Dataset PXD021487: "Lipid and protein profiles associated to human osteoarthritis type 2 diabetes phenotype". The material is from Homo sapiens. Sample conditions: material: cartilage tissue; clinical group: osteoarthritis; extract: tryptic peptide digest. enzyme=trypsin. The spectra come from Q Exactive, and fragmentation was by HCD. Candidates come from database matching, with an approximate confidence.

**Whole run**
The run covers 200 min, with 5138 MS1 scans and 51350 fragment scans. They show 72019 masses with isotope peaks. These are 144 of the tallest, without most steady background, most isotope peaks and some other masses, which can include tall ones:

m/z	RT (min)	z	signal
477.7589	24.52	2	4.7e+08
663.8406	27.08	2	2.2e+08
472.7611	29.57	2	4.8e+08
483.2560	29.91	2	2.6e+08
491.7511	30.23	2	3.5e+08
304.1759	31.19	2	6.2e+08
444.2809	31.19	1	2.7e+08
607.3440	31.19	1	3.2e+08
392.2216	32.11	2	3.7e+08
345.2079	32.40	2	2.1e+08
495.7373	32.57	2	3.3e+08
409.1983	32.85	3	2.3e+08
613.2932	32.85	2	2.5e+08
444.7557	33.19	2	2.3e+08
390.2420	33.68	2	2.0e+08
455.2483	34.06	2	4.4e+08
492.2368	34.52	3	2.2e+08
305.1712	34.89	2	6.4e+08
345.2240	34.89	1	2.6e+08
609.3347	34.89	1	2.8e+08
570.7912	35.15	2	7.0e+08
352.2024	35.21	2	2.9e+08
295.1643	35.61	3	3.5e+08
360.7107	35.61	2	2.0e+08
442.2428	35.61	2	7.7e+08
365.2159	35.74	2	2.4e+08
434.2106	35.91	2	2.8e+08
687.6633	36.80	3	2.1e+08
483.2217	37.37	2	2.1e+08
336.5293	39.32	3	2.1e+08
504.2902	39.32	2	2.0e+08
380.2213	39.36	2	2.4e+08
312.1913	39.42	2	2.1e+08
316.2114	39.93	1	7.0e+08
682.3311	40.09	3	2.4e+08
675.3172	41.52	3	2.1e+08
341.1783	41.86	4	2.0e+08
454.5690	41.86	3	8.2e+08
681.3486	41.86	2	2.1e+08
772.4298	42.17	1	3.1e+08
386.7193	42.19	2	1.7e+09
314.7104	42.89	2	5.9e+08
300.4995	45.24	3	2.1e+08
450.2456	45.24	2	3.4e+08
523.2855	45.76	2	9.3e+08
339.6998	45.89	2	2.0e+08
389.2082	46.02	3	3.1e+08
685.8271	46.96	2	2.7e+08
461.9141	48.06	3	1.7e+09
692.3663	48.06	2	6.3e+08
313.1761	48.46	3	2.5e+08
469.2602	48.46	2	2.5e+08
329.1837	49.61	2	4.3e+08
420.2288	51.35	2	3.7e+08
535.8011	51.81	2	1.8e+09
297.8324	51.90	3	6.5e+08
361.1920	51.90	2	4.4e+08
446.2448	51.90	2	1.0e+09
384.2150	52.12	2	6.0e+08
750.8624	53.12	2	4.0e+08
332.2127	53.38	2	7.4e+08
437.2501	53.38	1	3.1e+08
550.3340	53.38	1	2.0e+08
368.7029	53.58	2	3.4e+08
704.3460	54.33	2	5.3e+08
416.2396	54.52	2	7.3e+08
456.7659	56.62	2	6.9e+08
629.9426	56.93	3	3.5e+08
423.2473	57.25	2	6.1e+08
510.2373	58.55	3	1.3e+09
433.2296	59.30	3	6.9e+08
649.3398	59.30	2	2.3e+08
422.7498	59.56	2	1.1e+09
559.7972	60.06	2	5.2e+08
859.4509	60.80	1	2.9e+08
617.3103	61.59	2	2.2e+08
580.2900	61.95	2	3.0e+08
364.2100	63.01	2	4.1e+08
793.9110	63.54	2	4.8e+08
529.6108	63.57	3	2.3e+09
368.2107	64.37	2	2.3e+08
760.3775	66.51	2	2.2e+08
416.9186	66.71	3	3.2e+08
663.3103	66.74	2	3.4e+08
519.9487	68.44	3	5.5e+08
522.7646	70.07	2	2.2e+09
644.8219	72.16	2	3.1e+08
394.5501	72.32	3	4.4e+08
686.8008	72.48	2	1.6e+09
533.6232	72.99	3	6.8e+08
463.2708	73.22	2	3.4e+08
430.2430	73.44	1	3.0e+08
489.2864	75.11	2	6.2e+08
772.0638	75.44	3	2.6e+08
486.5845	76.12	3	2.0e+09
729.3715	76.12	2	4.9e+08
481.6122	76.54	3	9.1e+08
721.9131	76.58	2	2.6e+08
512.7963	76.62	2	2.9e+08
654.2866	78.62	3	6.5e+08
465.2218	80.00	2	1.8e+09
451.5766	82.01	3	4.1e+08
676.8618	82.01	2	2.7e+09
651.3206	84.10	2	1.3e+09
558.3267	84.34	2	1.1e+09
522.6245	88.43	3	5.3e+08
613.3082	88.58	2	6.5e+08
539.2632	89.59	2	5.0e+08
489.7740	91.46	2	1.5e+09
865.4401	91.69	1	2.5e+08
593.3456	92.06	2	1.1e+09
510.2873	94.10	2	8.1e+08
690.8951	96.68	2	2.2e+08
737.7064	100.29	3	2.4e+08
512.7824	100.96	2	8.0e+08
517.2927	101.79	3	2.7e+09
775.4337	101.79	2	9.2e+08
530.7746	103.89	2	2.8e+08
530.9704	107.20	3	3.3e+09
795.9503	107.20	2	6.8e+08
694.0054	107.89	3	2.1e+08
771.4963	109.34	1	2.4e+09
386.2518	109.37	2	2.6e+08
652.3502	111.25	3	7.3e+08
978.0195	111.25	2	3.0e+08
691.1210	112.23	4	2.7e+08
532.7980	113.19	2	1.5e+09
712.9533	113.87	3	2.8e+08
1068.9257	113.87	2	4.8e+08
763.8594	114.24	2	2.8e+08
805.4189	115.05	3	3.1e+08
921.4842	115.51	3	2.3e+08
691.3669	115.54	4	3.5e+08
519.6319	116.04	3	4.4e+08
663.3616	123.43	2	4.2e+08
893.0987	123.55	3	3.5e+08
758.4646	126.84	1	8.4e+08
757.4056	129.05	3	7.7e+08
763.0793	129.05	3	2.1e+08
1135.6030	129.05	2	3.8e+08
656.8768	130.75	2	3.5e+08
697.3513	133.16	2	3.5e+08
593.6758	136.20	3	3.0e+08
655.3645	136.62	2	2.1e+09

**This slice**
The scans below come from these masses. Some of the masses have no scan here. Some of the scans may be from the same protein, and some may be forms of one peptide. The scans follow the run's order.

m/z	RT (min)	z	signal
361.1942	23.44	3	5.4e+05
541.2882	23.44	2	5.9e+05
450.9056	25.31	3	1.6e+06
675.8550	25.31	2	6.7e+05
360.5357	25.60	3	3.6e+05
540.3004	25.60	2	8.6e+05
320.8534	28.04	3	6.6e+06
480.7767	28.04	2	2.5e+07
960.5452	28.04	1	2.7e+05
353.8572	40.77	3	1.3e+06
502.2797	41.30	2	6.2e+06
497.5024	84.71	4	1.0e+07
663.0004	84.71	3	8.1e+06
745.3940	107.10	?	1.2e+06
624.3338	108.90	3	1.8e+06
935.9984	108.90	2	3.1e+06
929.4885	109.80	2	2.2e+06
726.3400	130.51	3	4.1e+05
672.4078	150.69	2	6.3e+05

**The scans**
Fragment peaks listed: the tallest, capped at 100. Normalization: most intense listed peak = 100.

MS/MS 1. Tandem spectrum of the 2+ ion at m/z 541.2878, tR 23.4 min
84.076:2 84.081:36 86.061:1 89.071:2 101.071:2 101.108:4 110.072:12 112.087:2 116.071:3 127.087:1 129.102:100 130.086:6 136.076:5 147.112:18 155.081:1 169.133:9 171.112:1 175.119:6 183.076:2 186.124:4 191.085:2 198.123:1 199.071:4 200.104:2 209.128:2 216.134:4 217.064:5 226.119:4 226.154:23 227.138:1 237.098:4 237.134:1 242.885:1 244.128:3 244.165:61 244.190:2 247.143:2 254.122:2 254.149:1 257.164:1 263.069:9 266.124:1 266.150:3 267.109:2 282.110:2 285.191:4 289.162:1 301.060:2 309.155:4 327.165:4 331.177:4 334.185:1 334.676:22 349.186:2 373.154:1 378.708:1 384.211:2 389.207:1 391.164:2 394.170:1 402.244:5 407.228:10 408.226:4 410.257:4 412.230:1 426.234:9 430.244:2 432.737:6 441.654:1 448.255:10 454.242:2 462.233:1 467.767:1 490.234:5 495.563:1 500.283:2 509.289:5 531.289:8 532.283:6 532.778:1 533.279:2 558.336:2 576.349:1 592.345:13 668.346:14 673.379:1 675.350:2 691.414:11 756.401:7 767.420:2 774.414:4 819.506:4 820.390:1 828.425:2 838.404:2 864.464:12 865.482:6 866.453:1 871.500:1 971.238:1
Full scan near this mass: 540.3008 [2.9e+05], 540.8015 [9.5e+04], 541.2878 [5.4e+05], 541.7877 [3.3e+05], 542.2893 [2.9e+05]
Top candidate: M[Oxidation]DKVGKYPK
P(correct): 99%
Protein: Complement C3 (C3, P01024)
Annotated peaks: 147.112 y1 +K, 244.165 y2 +P, 407.228 y3 +Y, 592.345 y5 +GK, 691.414 y6 +V, 819.506 y7 +K, 410.257 y7++, 467.767 y8++ +D, 263.069 b2 +M[Oxidation]D, 391.164 b3 +K, 490.234 b4 +V, 675.350 b6 +GK, 838.404 b7 +Y, 129.102 y1-H2O, 130.086 y1-NH3, 226.154 y2-H2O, 227.138 y2-NH3, 199.071 b2-CH4SO, 327.165 b3-CH4SO, 373.154 b3-H2O, 426.234 b4-CH4SO, 774.414 b7-CH4SO, 462.233 a4, 509.289 precursor-CH4SO++, 532.283 precursor-H2O++, 532.778 precursor-NH3++, 285.191 int KVG, 349.186 int GKY, 448.255 int VGKY, 84.081 immonium K-NH3, 101.108 immonium K, 136.076 immonium Y, 533.279 precursor-NH3++ iso1
Probable second peptide in the scan: SKPVHELNR, charge 2, m/z 540.30; its peaks: 175.119 y1, 216.134 b2, 289.162 y2, 402.244 y3, 531.289 y4, 668.346 y5, 864.464 y7

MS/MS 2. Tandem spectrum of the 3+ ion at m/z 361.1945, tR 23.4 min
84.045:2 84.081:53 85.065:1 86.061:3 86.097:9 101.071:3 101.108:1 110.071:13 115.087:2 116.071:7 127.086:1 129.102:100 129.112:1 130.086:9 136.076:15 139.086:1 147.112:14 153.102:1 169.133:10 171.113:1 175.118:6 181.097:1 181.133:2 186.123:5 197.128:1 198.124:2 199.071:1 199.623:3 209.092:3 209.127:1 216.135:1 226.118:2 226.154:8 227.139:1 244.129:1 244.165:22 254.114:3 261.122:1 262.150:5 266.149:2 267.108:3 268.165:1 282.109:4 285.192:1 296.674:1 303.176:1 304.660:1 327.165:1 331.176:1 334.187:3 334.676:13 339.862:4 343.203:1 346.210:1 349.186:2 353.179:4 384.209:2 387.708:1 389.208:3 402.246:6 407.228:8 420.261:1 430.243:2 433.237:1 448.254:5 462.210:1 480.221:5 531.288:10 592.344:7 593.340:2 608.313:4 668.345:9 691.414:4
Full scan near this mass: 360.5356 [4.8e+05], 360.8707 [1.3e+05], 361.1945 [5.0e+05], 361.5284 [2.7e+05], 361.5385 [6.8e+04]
Same neutral mass as scan 1, in a different charge state and at about the same time. Shared peaks include that scan's y1, y2, y3, y5 and y6.
Top candidate: M[Oxidation]DKVGKYPK
P(correct): 99%
Protein: Complement C3 (C3, P01024)
Annotated peaks: 147.112 y1 +K, 244.165 y2 +P, 407.228 y3 +Y, 268.165 y4++ +K, 592.344 y5 +G, 296.674 y5++, 691.414 y6 +V, 346.210 y6++, 129.102 y1-H2O, 130.086 y1-NH3, 226.154 y2-H2O, 227.139 y2-NH3, 199.071 b2-CH4SO, 327.165 b3-CH4SO, 339.862 precursor-CH4SO+++, 84.081 immonium K-NH3, 101.108 immonium K, 136.076 immonium Y

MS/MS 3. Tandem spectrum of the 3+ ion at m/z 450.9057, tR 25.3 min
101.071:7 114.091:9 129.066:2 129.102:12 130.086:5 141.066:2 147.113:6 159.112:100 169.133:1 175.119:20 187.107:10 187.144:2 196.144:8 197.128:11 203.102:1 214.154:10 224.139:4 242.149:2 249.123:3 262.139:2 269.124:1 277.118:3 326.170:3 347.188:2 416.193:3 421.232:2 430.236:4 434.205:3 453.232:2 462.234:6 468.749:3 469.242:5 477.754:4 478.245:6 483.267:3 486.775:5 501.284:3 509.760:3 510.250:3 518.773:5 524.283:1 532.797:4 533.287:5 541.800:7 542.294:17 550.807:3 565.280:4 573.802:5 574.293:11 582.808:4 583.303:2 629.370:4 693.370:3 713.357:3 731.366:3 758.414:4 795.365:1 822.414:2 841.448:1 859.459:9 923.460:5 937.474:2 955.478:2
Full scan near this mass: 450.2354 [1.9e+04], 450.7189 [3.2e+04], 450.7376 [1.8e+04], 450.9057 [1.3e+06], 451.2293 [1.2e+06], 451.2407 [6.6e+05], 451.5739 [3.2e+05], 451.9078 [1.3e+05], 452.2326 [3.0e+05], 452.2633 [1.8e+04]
Top candidate: SVQLTEKRM[Oxidation]DK
P(correct): 99%
Protein: Complement C3 (C3, P01024)
Annotated peaks: 147.113 y1 +K, 262.139 y2 +D, 565.280 y4 +RM[Oxidation], 693.370 y5 +K, 347.188 y5++, 822.414 y6 +E, 923.460 y7 +T, 462.234 y7++, 518.773 y8++ +L, 582.808 y9++ +Q, 187.107 b2 +SV, 129.102 y1-H2O, 130.086 y1-NH3, 629.370 y5-CH4SO, 758.414 y6-CH4SO, 859.459 y7-CH4SO, 430.236 y7-CH4SO++, 453.232 y7-H2O++, 486.775 y8-CH4SO++, 550.807 y9-CH4SO++, 573.802 y9-H2O++, 574.293 y9-NH3++, 159.112 a2, 214.154 int QL-CO, 242.149 int QL, 101.071 immonium Q

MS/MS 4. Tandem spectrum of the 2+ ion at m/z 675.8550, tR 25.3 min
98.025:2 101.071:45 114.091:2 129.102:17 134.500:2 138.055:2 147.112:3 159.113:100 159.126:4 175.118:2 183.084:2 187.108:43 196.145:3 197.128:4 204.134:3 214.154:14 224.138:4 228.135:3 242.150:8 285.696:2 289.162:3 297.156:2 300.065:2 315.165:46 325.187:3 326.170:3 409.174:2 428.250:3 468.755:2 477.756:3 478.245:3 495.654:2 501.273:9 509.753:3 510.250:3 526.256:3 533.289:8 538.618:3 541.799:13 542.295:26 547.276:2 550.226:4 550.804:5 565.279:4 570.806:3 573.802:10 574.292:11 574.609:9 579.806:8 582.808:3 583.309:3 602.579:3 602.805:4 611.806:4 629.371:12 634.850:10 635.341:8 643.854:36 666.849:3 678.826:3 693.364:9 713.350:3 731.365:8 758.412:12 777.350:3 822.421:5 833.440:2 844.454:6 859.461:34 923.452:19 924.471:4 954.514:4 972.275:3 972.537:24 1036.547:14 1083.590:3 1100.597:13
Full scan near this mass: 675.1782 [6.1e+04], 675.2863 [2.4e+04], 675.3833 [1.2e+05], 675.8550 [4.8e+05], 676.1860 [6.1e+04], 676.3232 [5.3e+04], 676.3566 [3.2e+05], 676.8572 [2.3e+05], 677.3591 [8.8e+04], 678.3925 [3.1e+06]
The same neutral mass as scan 3, at another charge and at about the same time. Recurring here: that scan's b2, y1, y4, y5, y6, y7 and y9++.
Top candidate: SVQLTEKRM[Oxidation]DK
P(correct): 99%
Protein: Complement C3 (C3, P01024)
Annotated peaks: 147.112 y1 +K, 409.174 y3 +M[Oxidation]D, 565.279 y4 +R, 693.364 y5 +K, 822.421 y6 +E, 923.452 y7 +T, 1036.547 y8 +L, 582.808 y9++ +Q, 187.108 b2 +SV, 315.165 b3 +Q, 428.250 b4 +L, 602.805 b10++, 129.102 y1-H2O, 547.276 y4-H2O, 629.371 y5-CH4SO, 758.412 y6-CH4SO, 859.461 y7-CH4SO, 550.804 y9-CH4SO++, 573.802 y9-H2O++, 574.292 y9-NH3++, 297.156 b3-H2O, 159.113 a2, 643.854 precursor-CH4SO++, 666.849 precursor-H2O++, 101.071 immonium Q, 583.309 y9++ iso1

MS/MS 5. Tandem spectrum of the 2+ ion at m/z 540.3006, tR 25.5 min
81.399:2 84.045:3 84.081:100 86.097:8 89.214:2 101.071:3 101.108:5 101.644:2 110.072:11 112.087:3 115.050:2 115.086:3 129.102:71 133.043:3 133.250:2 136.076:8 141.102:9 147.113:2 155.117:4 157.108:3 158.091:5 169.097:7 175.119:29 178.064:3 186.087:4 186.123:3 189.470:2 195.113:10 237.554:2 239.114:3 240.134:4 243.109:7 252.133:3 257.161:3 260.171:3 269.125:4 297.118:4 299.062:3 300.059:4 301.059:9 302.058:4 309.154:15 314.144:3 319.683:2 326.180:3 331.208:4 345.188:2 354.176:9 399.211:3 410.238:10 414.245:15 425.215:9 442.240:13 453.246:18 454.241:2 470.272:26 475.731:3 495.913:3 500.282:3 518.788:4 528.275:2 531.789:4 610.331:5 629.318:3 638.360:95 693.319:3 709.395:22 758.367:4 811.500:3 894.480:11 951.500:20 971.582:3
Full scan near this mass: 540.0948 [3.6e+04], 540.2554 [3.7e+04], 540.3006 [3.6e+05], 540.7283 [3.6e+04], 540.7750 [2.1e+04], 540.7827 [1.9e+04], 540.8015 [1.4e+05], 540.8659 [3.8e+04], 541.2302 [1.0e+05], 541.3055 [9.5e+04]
Top candidate: KGGQAPAPPTR
P(correct): 99%
Protein: Scinderin (SCIN, Q9Y6U3)
Annotated peaks: 175.119 y1 +R, 470.272 y4 +PPT, 638.360 y6 +PA, 319.683 y6++, 709.395 y7 +A, 894.480 y9 +GQ, 951.500 y10 +G, 186.123 b2 +KG, 442.240 b5 +GQA, 610.331 b7 +PA, 453.246 b10++ +PPT, 157.108 y1-H2O, 158.091 y1-NH3, 169.097 b2-NH3, 354.176 b4-NH3, 425.215 b5-NH3, 345.188 b8-H2O++, 101.108 a1, 414.245 a5, 531.789 precursor-NH3++, 115.050 int GG, 186.087 int GQ, 195.113 int PP, 240.134 int APA, 243.109 int GGQ, 314.144 int GGQA, 84.045 immonium Q-NH3, 84.081 immonium K-NH3, 101.071 immonium Q, 112.087 immonium R-NH3

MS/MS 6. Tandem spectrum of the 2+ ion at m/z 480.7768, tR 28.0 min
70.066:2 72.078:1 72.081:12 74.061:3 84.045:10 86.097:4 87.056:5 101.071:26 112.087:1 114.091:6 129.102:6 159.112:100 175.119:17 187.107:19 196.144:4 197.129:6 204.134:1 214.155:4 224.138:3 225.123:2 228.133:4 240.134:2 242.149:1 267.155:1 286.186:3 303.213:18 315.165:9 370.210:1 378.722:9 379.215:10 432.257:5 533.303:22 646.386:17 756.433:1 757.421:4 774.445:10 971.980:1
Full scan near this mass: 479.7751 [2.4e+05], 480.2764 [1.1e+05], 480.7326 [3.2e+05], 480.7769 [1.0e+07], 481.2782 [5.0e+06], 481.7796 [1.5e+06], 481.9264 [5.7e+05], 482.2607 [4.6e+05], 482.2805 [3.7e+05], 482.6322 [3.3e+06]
Compared with scan 3, the neutral mass is about 390.16 Da lighter. The peaks in common include scan 3's b2. Moved by the same mass, divided by the ion's charge: that scan's y4 to 175.119 (y1 here), y5 to 303.213 (y2 here), y6 to 432.257 (y3 here), y7 to 533.303 (y4 here), y7++ to 267.155 (y4++ here).
Top candidate: SVQLTEKR
P(correct): 99%
Protein: Complement C3 (C3, P01024)
Annotated peaks: 175.119 y1 +R, 303.213 y2 +K, 432.257 y3 +E, 533.303 y4 +T, 267.155 y4++, 646.386 y5 +L, 774.445 y6 +Q, 187.107 b2 +SV, 315.165 b3 +Q, 286.186 y2-NH3, 756.433 y6-H2O, 757.421 y6-NH3, 378.722 y6-H2O++, 379.215 y6-NH3++, 159.112 a2, 214.155 int QL-CO, 228.133 int VQ, 242.149 int QL, 72.081 immonium V, 74.061 immonium T, 84.045 immonium E-H2O, 86.097 immonium L/I, 101.071 immonium Q, 112.087 immonium R-NH3

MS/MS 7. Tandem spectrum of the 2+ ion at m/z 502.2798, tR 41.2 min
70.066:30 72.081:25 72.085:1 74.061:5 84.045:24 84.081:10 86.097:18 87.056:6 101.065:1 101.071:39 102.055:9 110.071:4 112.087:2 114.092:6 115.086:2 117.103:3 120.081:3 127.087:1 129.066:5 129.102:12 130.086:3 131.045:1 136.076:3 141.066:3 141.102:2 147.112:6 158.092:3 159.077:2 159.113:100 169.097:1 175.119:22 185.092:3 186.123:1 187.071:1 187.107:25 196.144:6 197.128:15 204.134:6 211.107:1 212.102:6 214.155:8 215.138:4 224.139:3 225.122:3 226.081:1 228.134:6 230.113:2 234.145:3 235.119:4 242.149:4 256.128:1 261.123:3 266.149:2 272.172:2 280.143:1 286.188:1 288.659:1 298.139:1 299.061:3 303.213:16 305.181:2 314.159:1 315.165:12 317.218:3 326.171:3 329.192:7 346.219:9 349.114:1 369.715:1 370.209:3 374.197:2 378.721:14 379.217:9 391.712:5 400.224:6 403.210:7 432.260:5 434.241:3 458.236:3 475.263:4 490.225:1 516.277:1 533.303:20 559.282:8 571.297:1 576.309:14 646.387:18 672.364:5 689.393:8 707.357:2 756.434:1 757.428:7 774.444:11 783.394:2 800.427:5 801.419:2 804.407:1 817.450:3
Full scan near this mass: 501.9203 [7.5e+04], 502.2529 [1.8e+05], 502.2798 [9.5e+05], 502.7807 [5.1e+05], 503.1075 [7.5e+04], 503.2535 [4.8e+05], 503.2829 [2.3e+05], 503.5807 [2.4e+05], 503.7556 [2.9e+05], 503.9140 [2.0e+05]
Against scan 6, the neutral mass is about 43.01 Da heavier. Shared peaks include scan 6's b2, b3 and y1. Shifted by that mass, divided by the ion's charge: that scan's y2 to 346.219, y3 to 475.263, y4 to 576.309, y4++ to 288.659, y5 to 689.393.
Top candidate: SVQLTEK[Carbamyl]R
P(correct): 85%
Protein: Complement C3 (C3, P01024)
Annotated peaks: 175.119 y1 +R, 346.219 y2 +K[Carbamyl], 475.263 y3 +E, 576.309 y4 +T, 288.659 y4++, 689.393 y5 +L, 817.450 y6 +Q, 187.107 b2 +SV, 315.165 b3 +Q, 158.092 y1-NH3, 329.192 y2-NH3, 458.236 y3-NH3, 559.282 y4-NH3, 280.143 y4-NH3++, 672.364 y5-NH3, 800.427 y6-NH3, 400.224 y6-H2O++, 169.097 b2-H2O, 298.139 b3-NH3, 159.113 a2, 197.128 int LT-H2O, 214.155 int QL-CO, 215.138 int LT, 228.134 int VQ, 242.149 int QL, 72.081 immonium V, 74.061 immonium T, 84.045 immonium E-H2O, 86.097 immonium L/I, 101.071 immonium Q, 102.055 immonium E, 112.087 immonium R-NH3

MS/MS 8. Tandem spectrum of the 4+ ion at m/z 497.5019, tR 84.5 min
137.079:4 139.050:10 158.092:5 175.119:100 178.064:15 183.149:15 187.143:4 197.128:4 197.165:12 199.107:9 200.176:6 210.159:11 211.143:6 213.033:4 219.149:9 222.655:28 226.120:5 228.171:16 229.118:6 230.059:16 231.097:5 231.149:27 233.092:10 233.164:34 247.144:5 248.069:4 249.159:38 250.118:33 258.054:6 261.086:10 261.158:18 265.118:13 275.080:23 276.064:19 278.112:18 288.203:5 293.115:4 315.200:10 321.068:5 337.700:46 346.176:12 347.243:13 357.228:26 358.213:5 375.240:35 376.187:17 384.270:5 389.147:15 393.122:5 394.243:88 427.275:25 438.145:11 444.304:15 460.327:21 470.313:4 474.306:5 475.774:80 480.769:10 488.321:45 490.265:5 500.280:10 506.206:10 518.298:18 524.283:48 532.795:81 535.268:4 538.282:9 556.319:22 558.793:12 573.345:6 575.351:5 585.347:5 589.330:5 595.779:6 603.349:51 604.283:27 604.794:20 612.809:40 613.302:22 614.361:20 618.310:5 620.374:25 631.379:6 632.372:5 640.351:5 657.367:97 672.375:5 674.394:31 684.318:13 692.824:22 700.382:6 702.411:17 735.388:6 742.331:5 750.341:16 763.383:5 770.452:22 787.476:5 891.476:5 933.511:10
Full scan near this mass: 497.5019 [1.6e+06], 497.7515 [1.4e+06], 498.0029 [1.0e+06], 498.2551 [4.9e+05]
Top candidate: KVFLDC[Carbamidomethyl]C[Carbamidomethyl]NYITELRR
P(correct): 99%
Protein: Complement C3 (C3, P01024)
Annotated peaks: 175.119 y1 +R, 444.304 y3 +LR, 222.655 y3++, 573.345 y4 +E, 674.394 y5 +T, 337.700 y5++, 787.476 y6 +I, 394.243 y6++, 475.774 y7++ +Y, 532.795 y8++ +N, 612.809 y9++ +C[Carbamidomethyl], 692.824 y10++ +C[Carbamidomethyl], 750.341 y11++ +D, 228.171 b2 +KV, 375.240 b3 +F, 488.321 b4 +L, 603.349 b5 +D, 763.383 b6 +C[Carbamidomethyl], 158.092 y1-NH3, 427.275 y3-NH3, 556.319 y4-NH3, 657.367 y5-NH3, 770.452 y6-NH3, 933.511 y7-NH3, 524.283 y8-NH3++, 684.318 y10-NH3++, 210.159 b2-H2O, 211.143 b2-NH3, 357.228 b3-H2O, 358.213 b3-NH3, 470.313 b4-H2O, 200.176 a2, 347.243 a3, 460.327 a4, 575.351 a5, 735.388 a6, 219.149 int VF-CO, 229.118 int LD, 231.097 int TE, 233.164 int FL-CO, 247.144 int VF, 248.069 int DC[Carbamidomethyl]-CO, 250.118 int NY-CO, 261.158 int FL, 275.080 int C[Carbamidomethyl]N, 276.064 int DC[Carbamidomethyl], 278.112 int NY, 321.068 int C[Carbamidomethyl]C[Carbamidomethyl], 376.187 int FLD, 389.147 int LDC[Carbamidomethyl], 438.145 int C[Carbamidomethyl]NY, 500.280 int TELR

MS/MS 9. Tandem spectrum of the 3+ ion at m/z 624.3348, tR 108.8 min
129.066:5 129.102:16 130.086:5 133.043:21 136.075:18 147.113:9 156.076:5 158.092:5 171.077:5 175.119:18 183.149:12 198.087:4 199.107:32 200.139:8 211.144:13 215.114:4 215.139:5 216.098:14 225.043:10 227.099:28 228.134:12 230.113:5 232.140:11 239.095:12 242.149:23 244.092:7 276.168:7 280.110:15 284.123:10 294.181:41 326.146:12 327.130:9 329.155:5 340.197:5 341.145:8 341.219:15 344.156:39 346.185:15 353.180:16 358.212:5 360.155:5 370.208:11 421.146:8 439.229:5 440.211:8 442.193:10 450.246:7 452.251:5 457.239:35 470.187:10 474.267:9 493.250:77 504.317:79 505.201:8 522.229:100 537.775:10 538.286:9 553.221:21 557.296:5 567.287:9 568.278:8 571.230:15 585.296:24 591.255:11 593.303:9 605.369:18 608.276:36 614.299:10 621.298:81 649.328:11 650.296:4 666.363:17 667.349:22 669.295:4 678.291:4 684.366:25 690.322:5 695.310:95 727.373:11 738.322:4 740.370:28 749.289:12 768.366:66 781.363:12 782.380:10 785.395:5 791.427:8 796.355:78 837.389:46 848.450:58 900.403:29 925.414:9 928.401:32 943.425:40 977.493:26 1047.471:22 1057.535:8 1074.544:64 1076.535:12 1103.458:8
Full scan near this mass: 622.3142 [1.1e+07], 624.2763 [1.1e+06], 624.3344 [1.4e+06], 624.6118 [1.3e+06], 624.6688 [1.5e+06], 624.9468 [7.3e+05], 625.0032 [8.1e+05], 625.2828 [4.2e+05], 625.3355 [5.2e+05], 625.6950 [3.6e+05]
Top candidate: NTQIQVLPEGGETPIFK
P(correct): 99%
Protein: Scinderin (SCIN, Q9Y6U3)
Annotated peaks: 147.113 y1 +K, 294.181 y2 +F, 504.317 y4 +PI, 605.369 y5 +T, 791.427 y7 +GE, 848.450 y8 +G, 977.493 y9 +E, 1074.544 y10 +P, 537.775 y10++, 216.098 b2 +NT, 344.156 b3 +Q, 457.239 b4 +I, 585.296 b5 +Q, 684.366 b6 +V, 129.102 y1-H2O, 130.086 y1-NH3, 276.168 y2-H2O, 198.087 b2-H2O, 326.146 b3-H2O, 327.130 b3-NH3, 439.229 b4-H2O, 440.211 b4-NH3, 567.287 b5-H2O, 244.092 int EGG, 284.123 int PEG, 341.145 int PEGG, 341.219 int IQV, 358.212 int PIF, 370.208 int QIQ, 470.187 int PEGGE

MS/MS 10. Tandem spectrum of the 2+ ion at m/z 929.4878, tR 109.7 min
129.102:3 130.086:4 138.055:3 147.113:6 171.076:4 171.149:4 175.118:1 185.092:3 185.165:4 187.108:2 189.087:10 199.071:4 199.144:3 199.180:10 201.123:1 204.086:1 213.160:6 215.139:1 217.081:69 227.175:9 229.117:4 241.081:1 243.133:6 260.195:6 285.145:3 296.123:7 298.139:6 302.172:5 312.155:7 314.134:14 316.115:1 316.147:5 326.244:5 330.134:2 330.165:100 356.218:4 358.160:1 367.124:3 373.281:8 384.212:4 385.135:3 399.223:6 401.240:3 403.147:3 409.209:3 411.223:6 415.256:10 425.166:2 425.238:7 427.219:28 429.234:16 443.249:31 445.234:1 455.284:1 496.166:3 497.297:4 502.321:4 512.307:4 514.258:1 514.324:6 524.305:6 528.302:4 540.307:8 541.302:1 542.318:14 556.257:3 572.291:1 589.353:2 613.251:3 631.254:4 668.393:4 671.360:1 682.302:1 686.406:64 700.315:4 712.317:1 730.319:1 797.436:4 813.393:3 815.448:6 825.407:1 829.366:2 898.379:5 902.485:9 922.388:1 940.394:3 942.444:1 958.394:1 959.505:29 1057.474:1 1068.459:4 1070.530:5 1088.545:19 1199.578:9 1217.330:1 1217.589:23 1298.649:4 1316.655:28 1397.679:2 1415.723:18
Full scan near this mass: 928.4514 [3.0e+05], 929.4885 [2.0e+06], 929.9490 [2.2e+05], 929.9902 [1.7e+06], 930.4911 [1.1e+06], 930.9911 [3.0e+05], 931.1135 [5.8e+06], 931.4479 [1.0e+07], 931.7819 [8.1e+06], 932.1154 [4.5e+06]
Top candidate: SELIVVEEGSEPSELIK
P(correct): 99%
Protein: Scinderin (SCIN, Q9Y6U3)
Annotated peaks: 147.113 y1 +K, 260.195 y2 +I, 373.281 y3 +L, 502.321 y4 +E, 589.353 y5 +S, 686.406 y6 +P, 815.448 y7 +E, 902.485 y8 +S, 959.505 y9 +G, 1088.545 y10 +E, 1217.589 y11 +E, 1316.655 y12 +V, 1415.723 y13 +V, 217.081 b2 +SE, 330.165 b3 +L, 443.249 b4 +I, 542.318 b5 +V, 129.102 y1-H2O, 130.086 y1-NH3, 668.393 y6-H2O, 797.436 y7-H2O, 1070.530 y10-H2O, 1199.578 y11-H2O, 1298.649 y12-H2O, 199.071 b2-H2O, 312.155 b3-H2O, 425.238 b4-H2O, 524.305 b5-H2O, 189.087 a2, 302.172 a3, 415.256 a4, 514.324 a5, 171.149 int VV-CO, 185.092 int PS, 185.165 int IV-CO, 199.144 int VV, 199.180 int LI-CO, 201.123 int VE-CO, 213.160 int IV, 215.139 int EL-CO, 227.175 int LI, 229.117 int VE, 243.133 int EL, 296.123 int SEP-H2O, 314.134 int SEP, 316.115 int EEG, 326.244 int LIV, 356.218 int ELI, 358.160 int VEE, 403.147 int EEGS, 427.219 int PSEL, 455.284 int ELIV

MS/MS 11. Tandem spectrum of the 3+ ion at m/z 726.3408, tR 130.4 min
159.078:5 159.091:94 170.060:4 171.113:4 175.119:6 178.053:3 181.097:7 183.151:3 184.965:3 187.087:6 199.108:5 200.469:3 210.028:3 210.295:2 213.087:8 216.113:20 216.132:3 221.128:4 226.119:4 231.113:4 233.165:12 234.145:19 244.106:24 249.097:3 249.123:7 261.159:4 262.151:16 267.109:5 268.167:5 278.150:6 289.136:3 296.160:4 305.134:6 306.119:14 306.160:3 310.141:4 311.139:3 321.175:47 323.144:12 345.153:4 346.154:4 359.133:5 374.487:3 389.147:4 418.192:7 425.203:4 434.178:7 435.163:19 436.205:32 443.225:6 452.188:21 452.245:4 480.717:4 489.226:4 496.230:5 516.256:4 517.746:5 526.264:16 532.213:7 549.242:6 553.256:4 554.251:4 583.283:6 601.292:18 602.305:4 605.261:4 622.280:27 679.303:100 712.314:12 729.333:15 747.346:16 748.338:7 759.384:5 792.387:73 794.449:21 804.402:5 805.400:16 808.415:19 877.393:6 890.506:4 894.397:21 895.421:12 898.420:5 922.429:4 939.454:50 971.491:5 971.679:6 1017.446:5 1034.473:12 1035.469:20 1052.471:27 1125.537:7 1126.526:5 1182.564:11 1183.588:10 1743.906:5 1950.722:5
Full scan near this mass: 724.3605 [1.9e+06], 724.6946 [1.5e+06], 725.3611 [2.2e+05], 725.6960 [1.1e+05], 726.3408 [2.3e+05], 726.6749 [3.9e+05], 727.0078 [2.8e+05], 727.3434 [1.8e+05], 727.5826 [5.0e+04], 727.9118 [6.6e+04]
Top candidate: QGHEPPTFTGWFLGWDSSK
P(correct): 99%
Protein: Scinderin (SCIN, Q9Y6U3)
Annotated peaks: 234.145 y2 +SK, 321.175 y3 +S, 436.205 y4 +D, 622.280 y5 +W, 679.303 y6 +G, 792.387 y7 +L, 939.454 y8 +F, 1125.537 y9 +W, 1182.564 y10 +G, 323.144 b3 +QGH, 452.188 b4 +E, 549.242 b5 +P, 747.346 b7 +PT, 894.397 b8 +F, 1052.471 b10 +TG, 216.132 y2-H2O, 418.192 y4-H2O, 605.261 y5-NH3, 922.429 y8-NH3, 305.134 b3-H2O, 306.119 b3-NH3, 434.178 b4-H2O, 435.163 b4-NH3, 532.213 b5-NH3, 729.333 b7-H2O, 877.393 b8-NH3, 489.226 b9-H2O++, 1034.473 b10-H2O, 1035.469 b10-NH3, 517.746 b10-H2O++, 159.078 int TG, 171.113 int LG, 181.097 int PT-H2O, 199.108 int PT, 216.113 int GW-CO, 221.128 int TF-CO, 231.113 int TF-H2O, 233.165 int FL-CO, 244.106 int GW, 249.097 int HE-H2O, 249.123 int TF, 261.159 int FL, 267.109 int HE, 278.150 int PPT-H2O, 296.160 int PPT, 345.153 int TGW, 359.133 int GWD, 389.147 int WDS, 425.203 int EPPT, 443.225 int PPTF, 159.091 immonium W

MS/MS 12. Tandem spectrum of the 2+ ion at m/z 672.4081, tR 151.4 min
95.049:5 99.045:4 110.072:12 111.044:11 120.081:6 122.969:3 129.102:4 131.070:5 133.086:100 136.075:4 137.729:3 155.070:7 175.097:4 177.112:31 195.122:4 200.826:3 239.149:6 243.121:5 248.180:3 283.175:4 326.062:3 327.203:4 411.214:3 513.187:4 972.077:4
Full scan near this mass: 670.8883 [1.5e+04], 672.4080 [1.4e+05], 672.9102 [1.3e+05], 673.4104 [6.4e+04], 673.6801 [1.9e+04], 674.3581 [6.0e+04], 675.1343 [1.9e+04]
Top candidate: unassigned

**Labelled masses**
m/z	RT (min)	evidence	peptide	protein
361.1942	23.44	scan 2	M[Oxidation]DKVGKYPK	C3
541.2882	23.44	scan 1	M[Oxidation]DKVGKYPK	C3
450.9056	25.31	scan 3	SVQLTEKRM[Oxidation]DK	C3
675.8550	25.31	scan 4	SVQLTEKRM[Oxidation]DK	C3
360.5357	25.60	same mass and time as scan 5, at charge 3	KGGQAPAPPTR	SCIN
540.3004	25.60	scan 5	KGGQAPAPPTR	SCIN
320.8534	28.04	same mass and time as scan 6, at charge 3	SVQLTEKR	C3
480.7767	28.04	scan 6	SVQLTEKR	C3
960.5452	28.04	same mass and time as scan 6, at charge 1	SVQLTEKR	C3
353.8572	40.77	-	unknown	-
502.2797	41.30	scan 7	SVQLTEK[Carbamyl]R	C3
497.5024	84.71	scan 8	KVFLDC[Carbamidomethyl]C[Carbamidomethyl]NYITELRR	C3
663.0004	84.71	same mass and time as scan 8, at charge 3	KVFLDC[Carbamidomethyl]C[Carbamidomethyl]NYITELRR	C3
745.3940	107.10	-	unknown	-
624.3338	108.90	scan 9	NTQIQVLPEGGETPIFK	SCIN
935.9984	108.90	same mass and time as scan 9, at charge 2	NTQIQVLPEGGETPIFK	SCIN
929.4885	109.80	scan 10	SELIVVEEGSEPSELIK	SCIN
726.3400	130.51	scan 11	QGHEPPTFTGWFLGWDSSK	SCIN
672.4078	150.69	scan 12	unknown	-

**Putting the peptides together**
- Scans 1, 2, 3, 4, 6, 7 and 8: 4 peptides of Complement C3 (C3, P01024). These scans cover residues 672-688 and 722-736 of its 1663 residues.
- Scans 5, 9, 10 and 11: 4 peptides of Scinderin (SCIN, Q9Y6U3). These scans cover residues 206-222, 325-341, 501-511 and 696-714 of its 715 residues.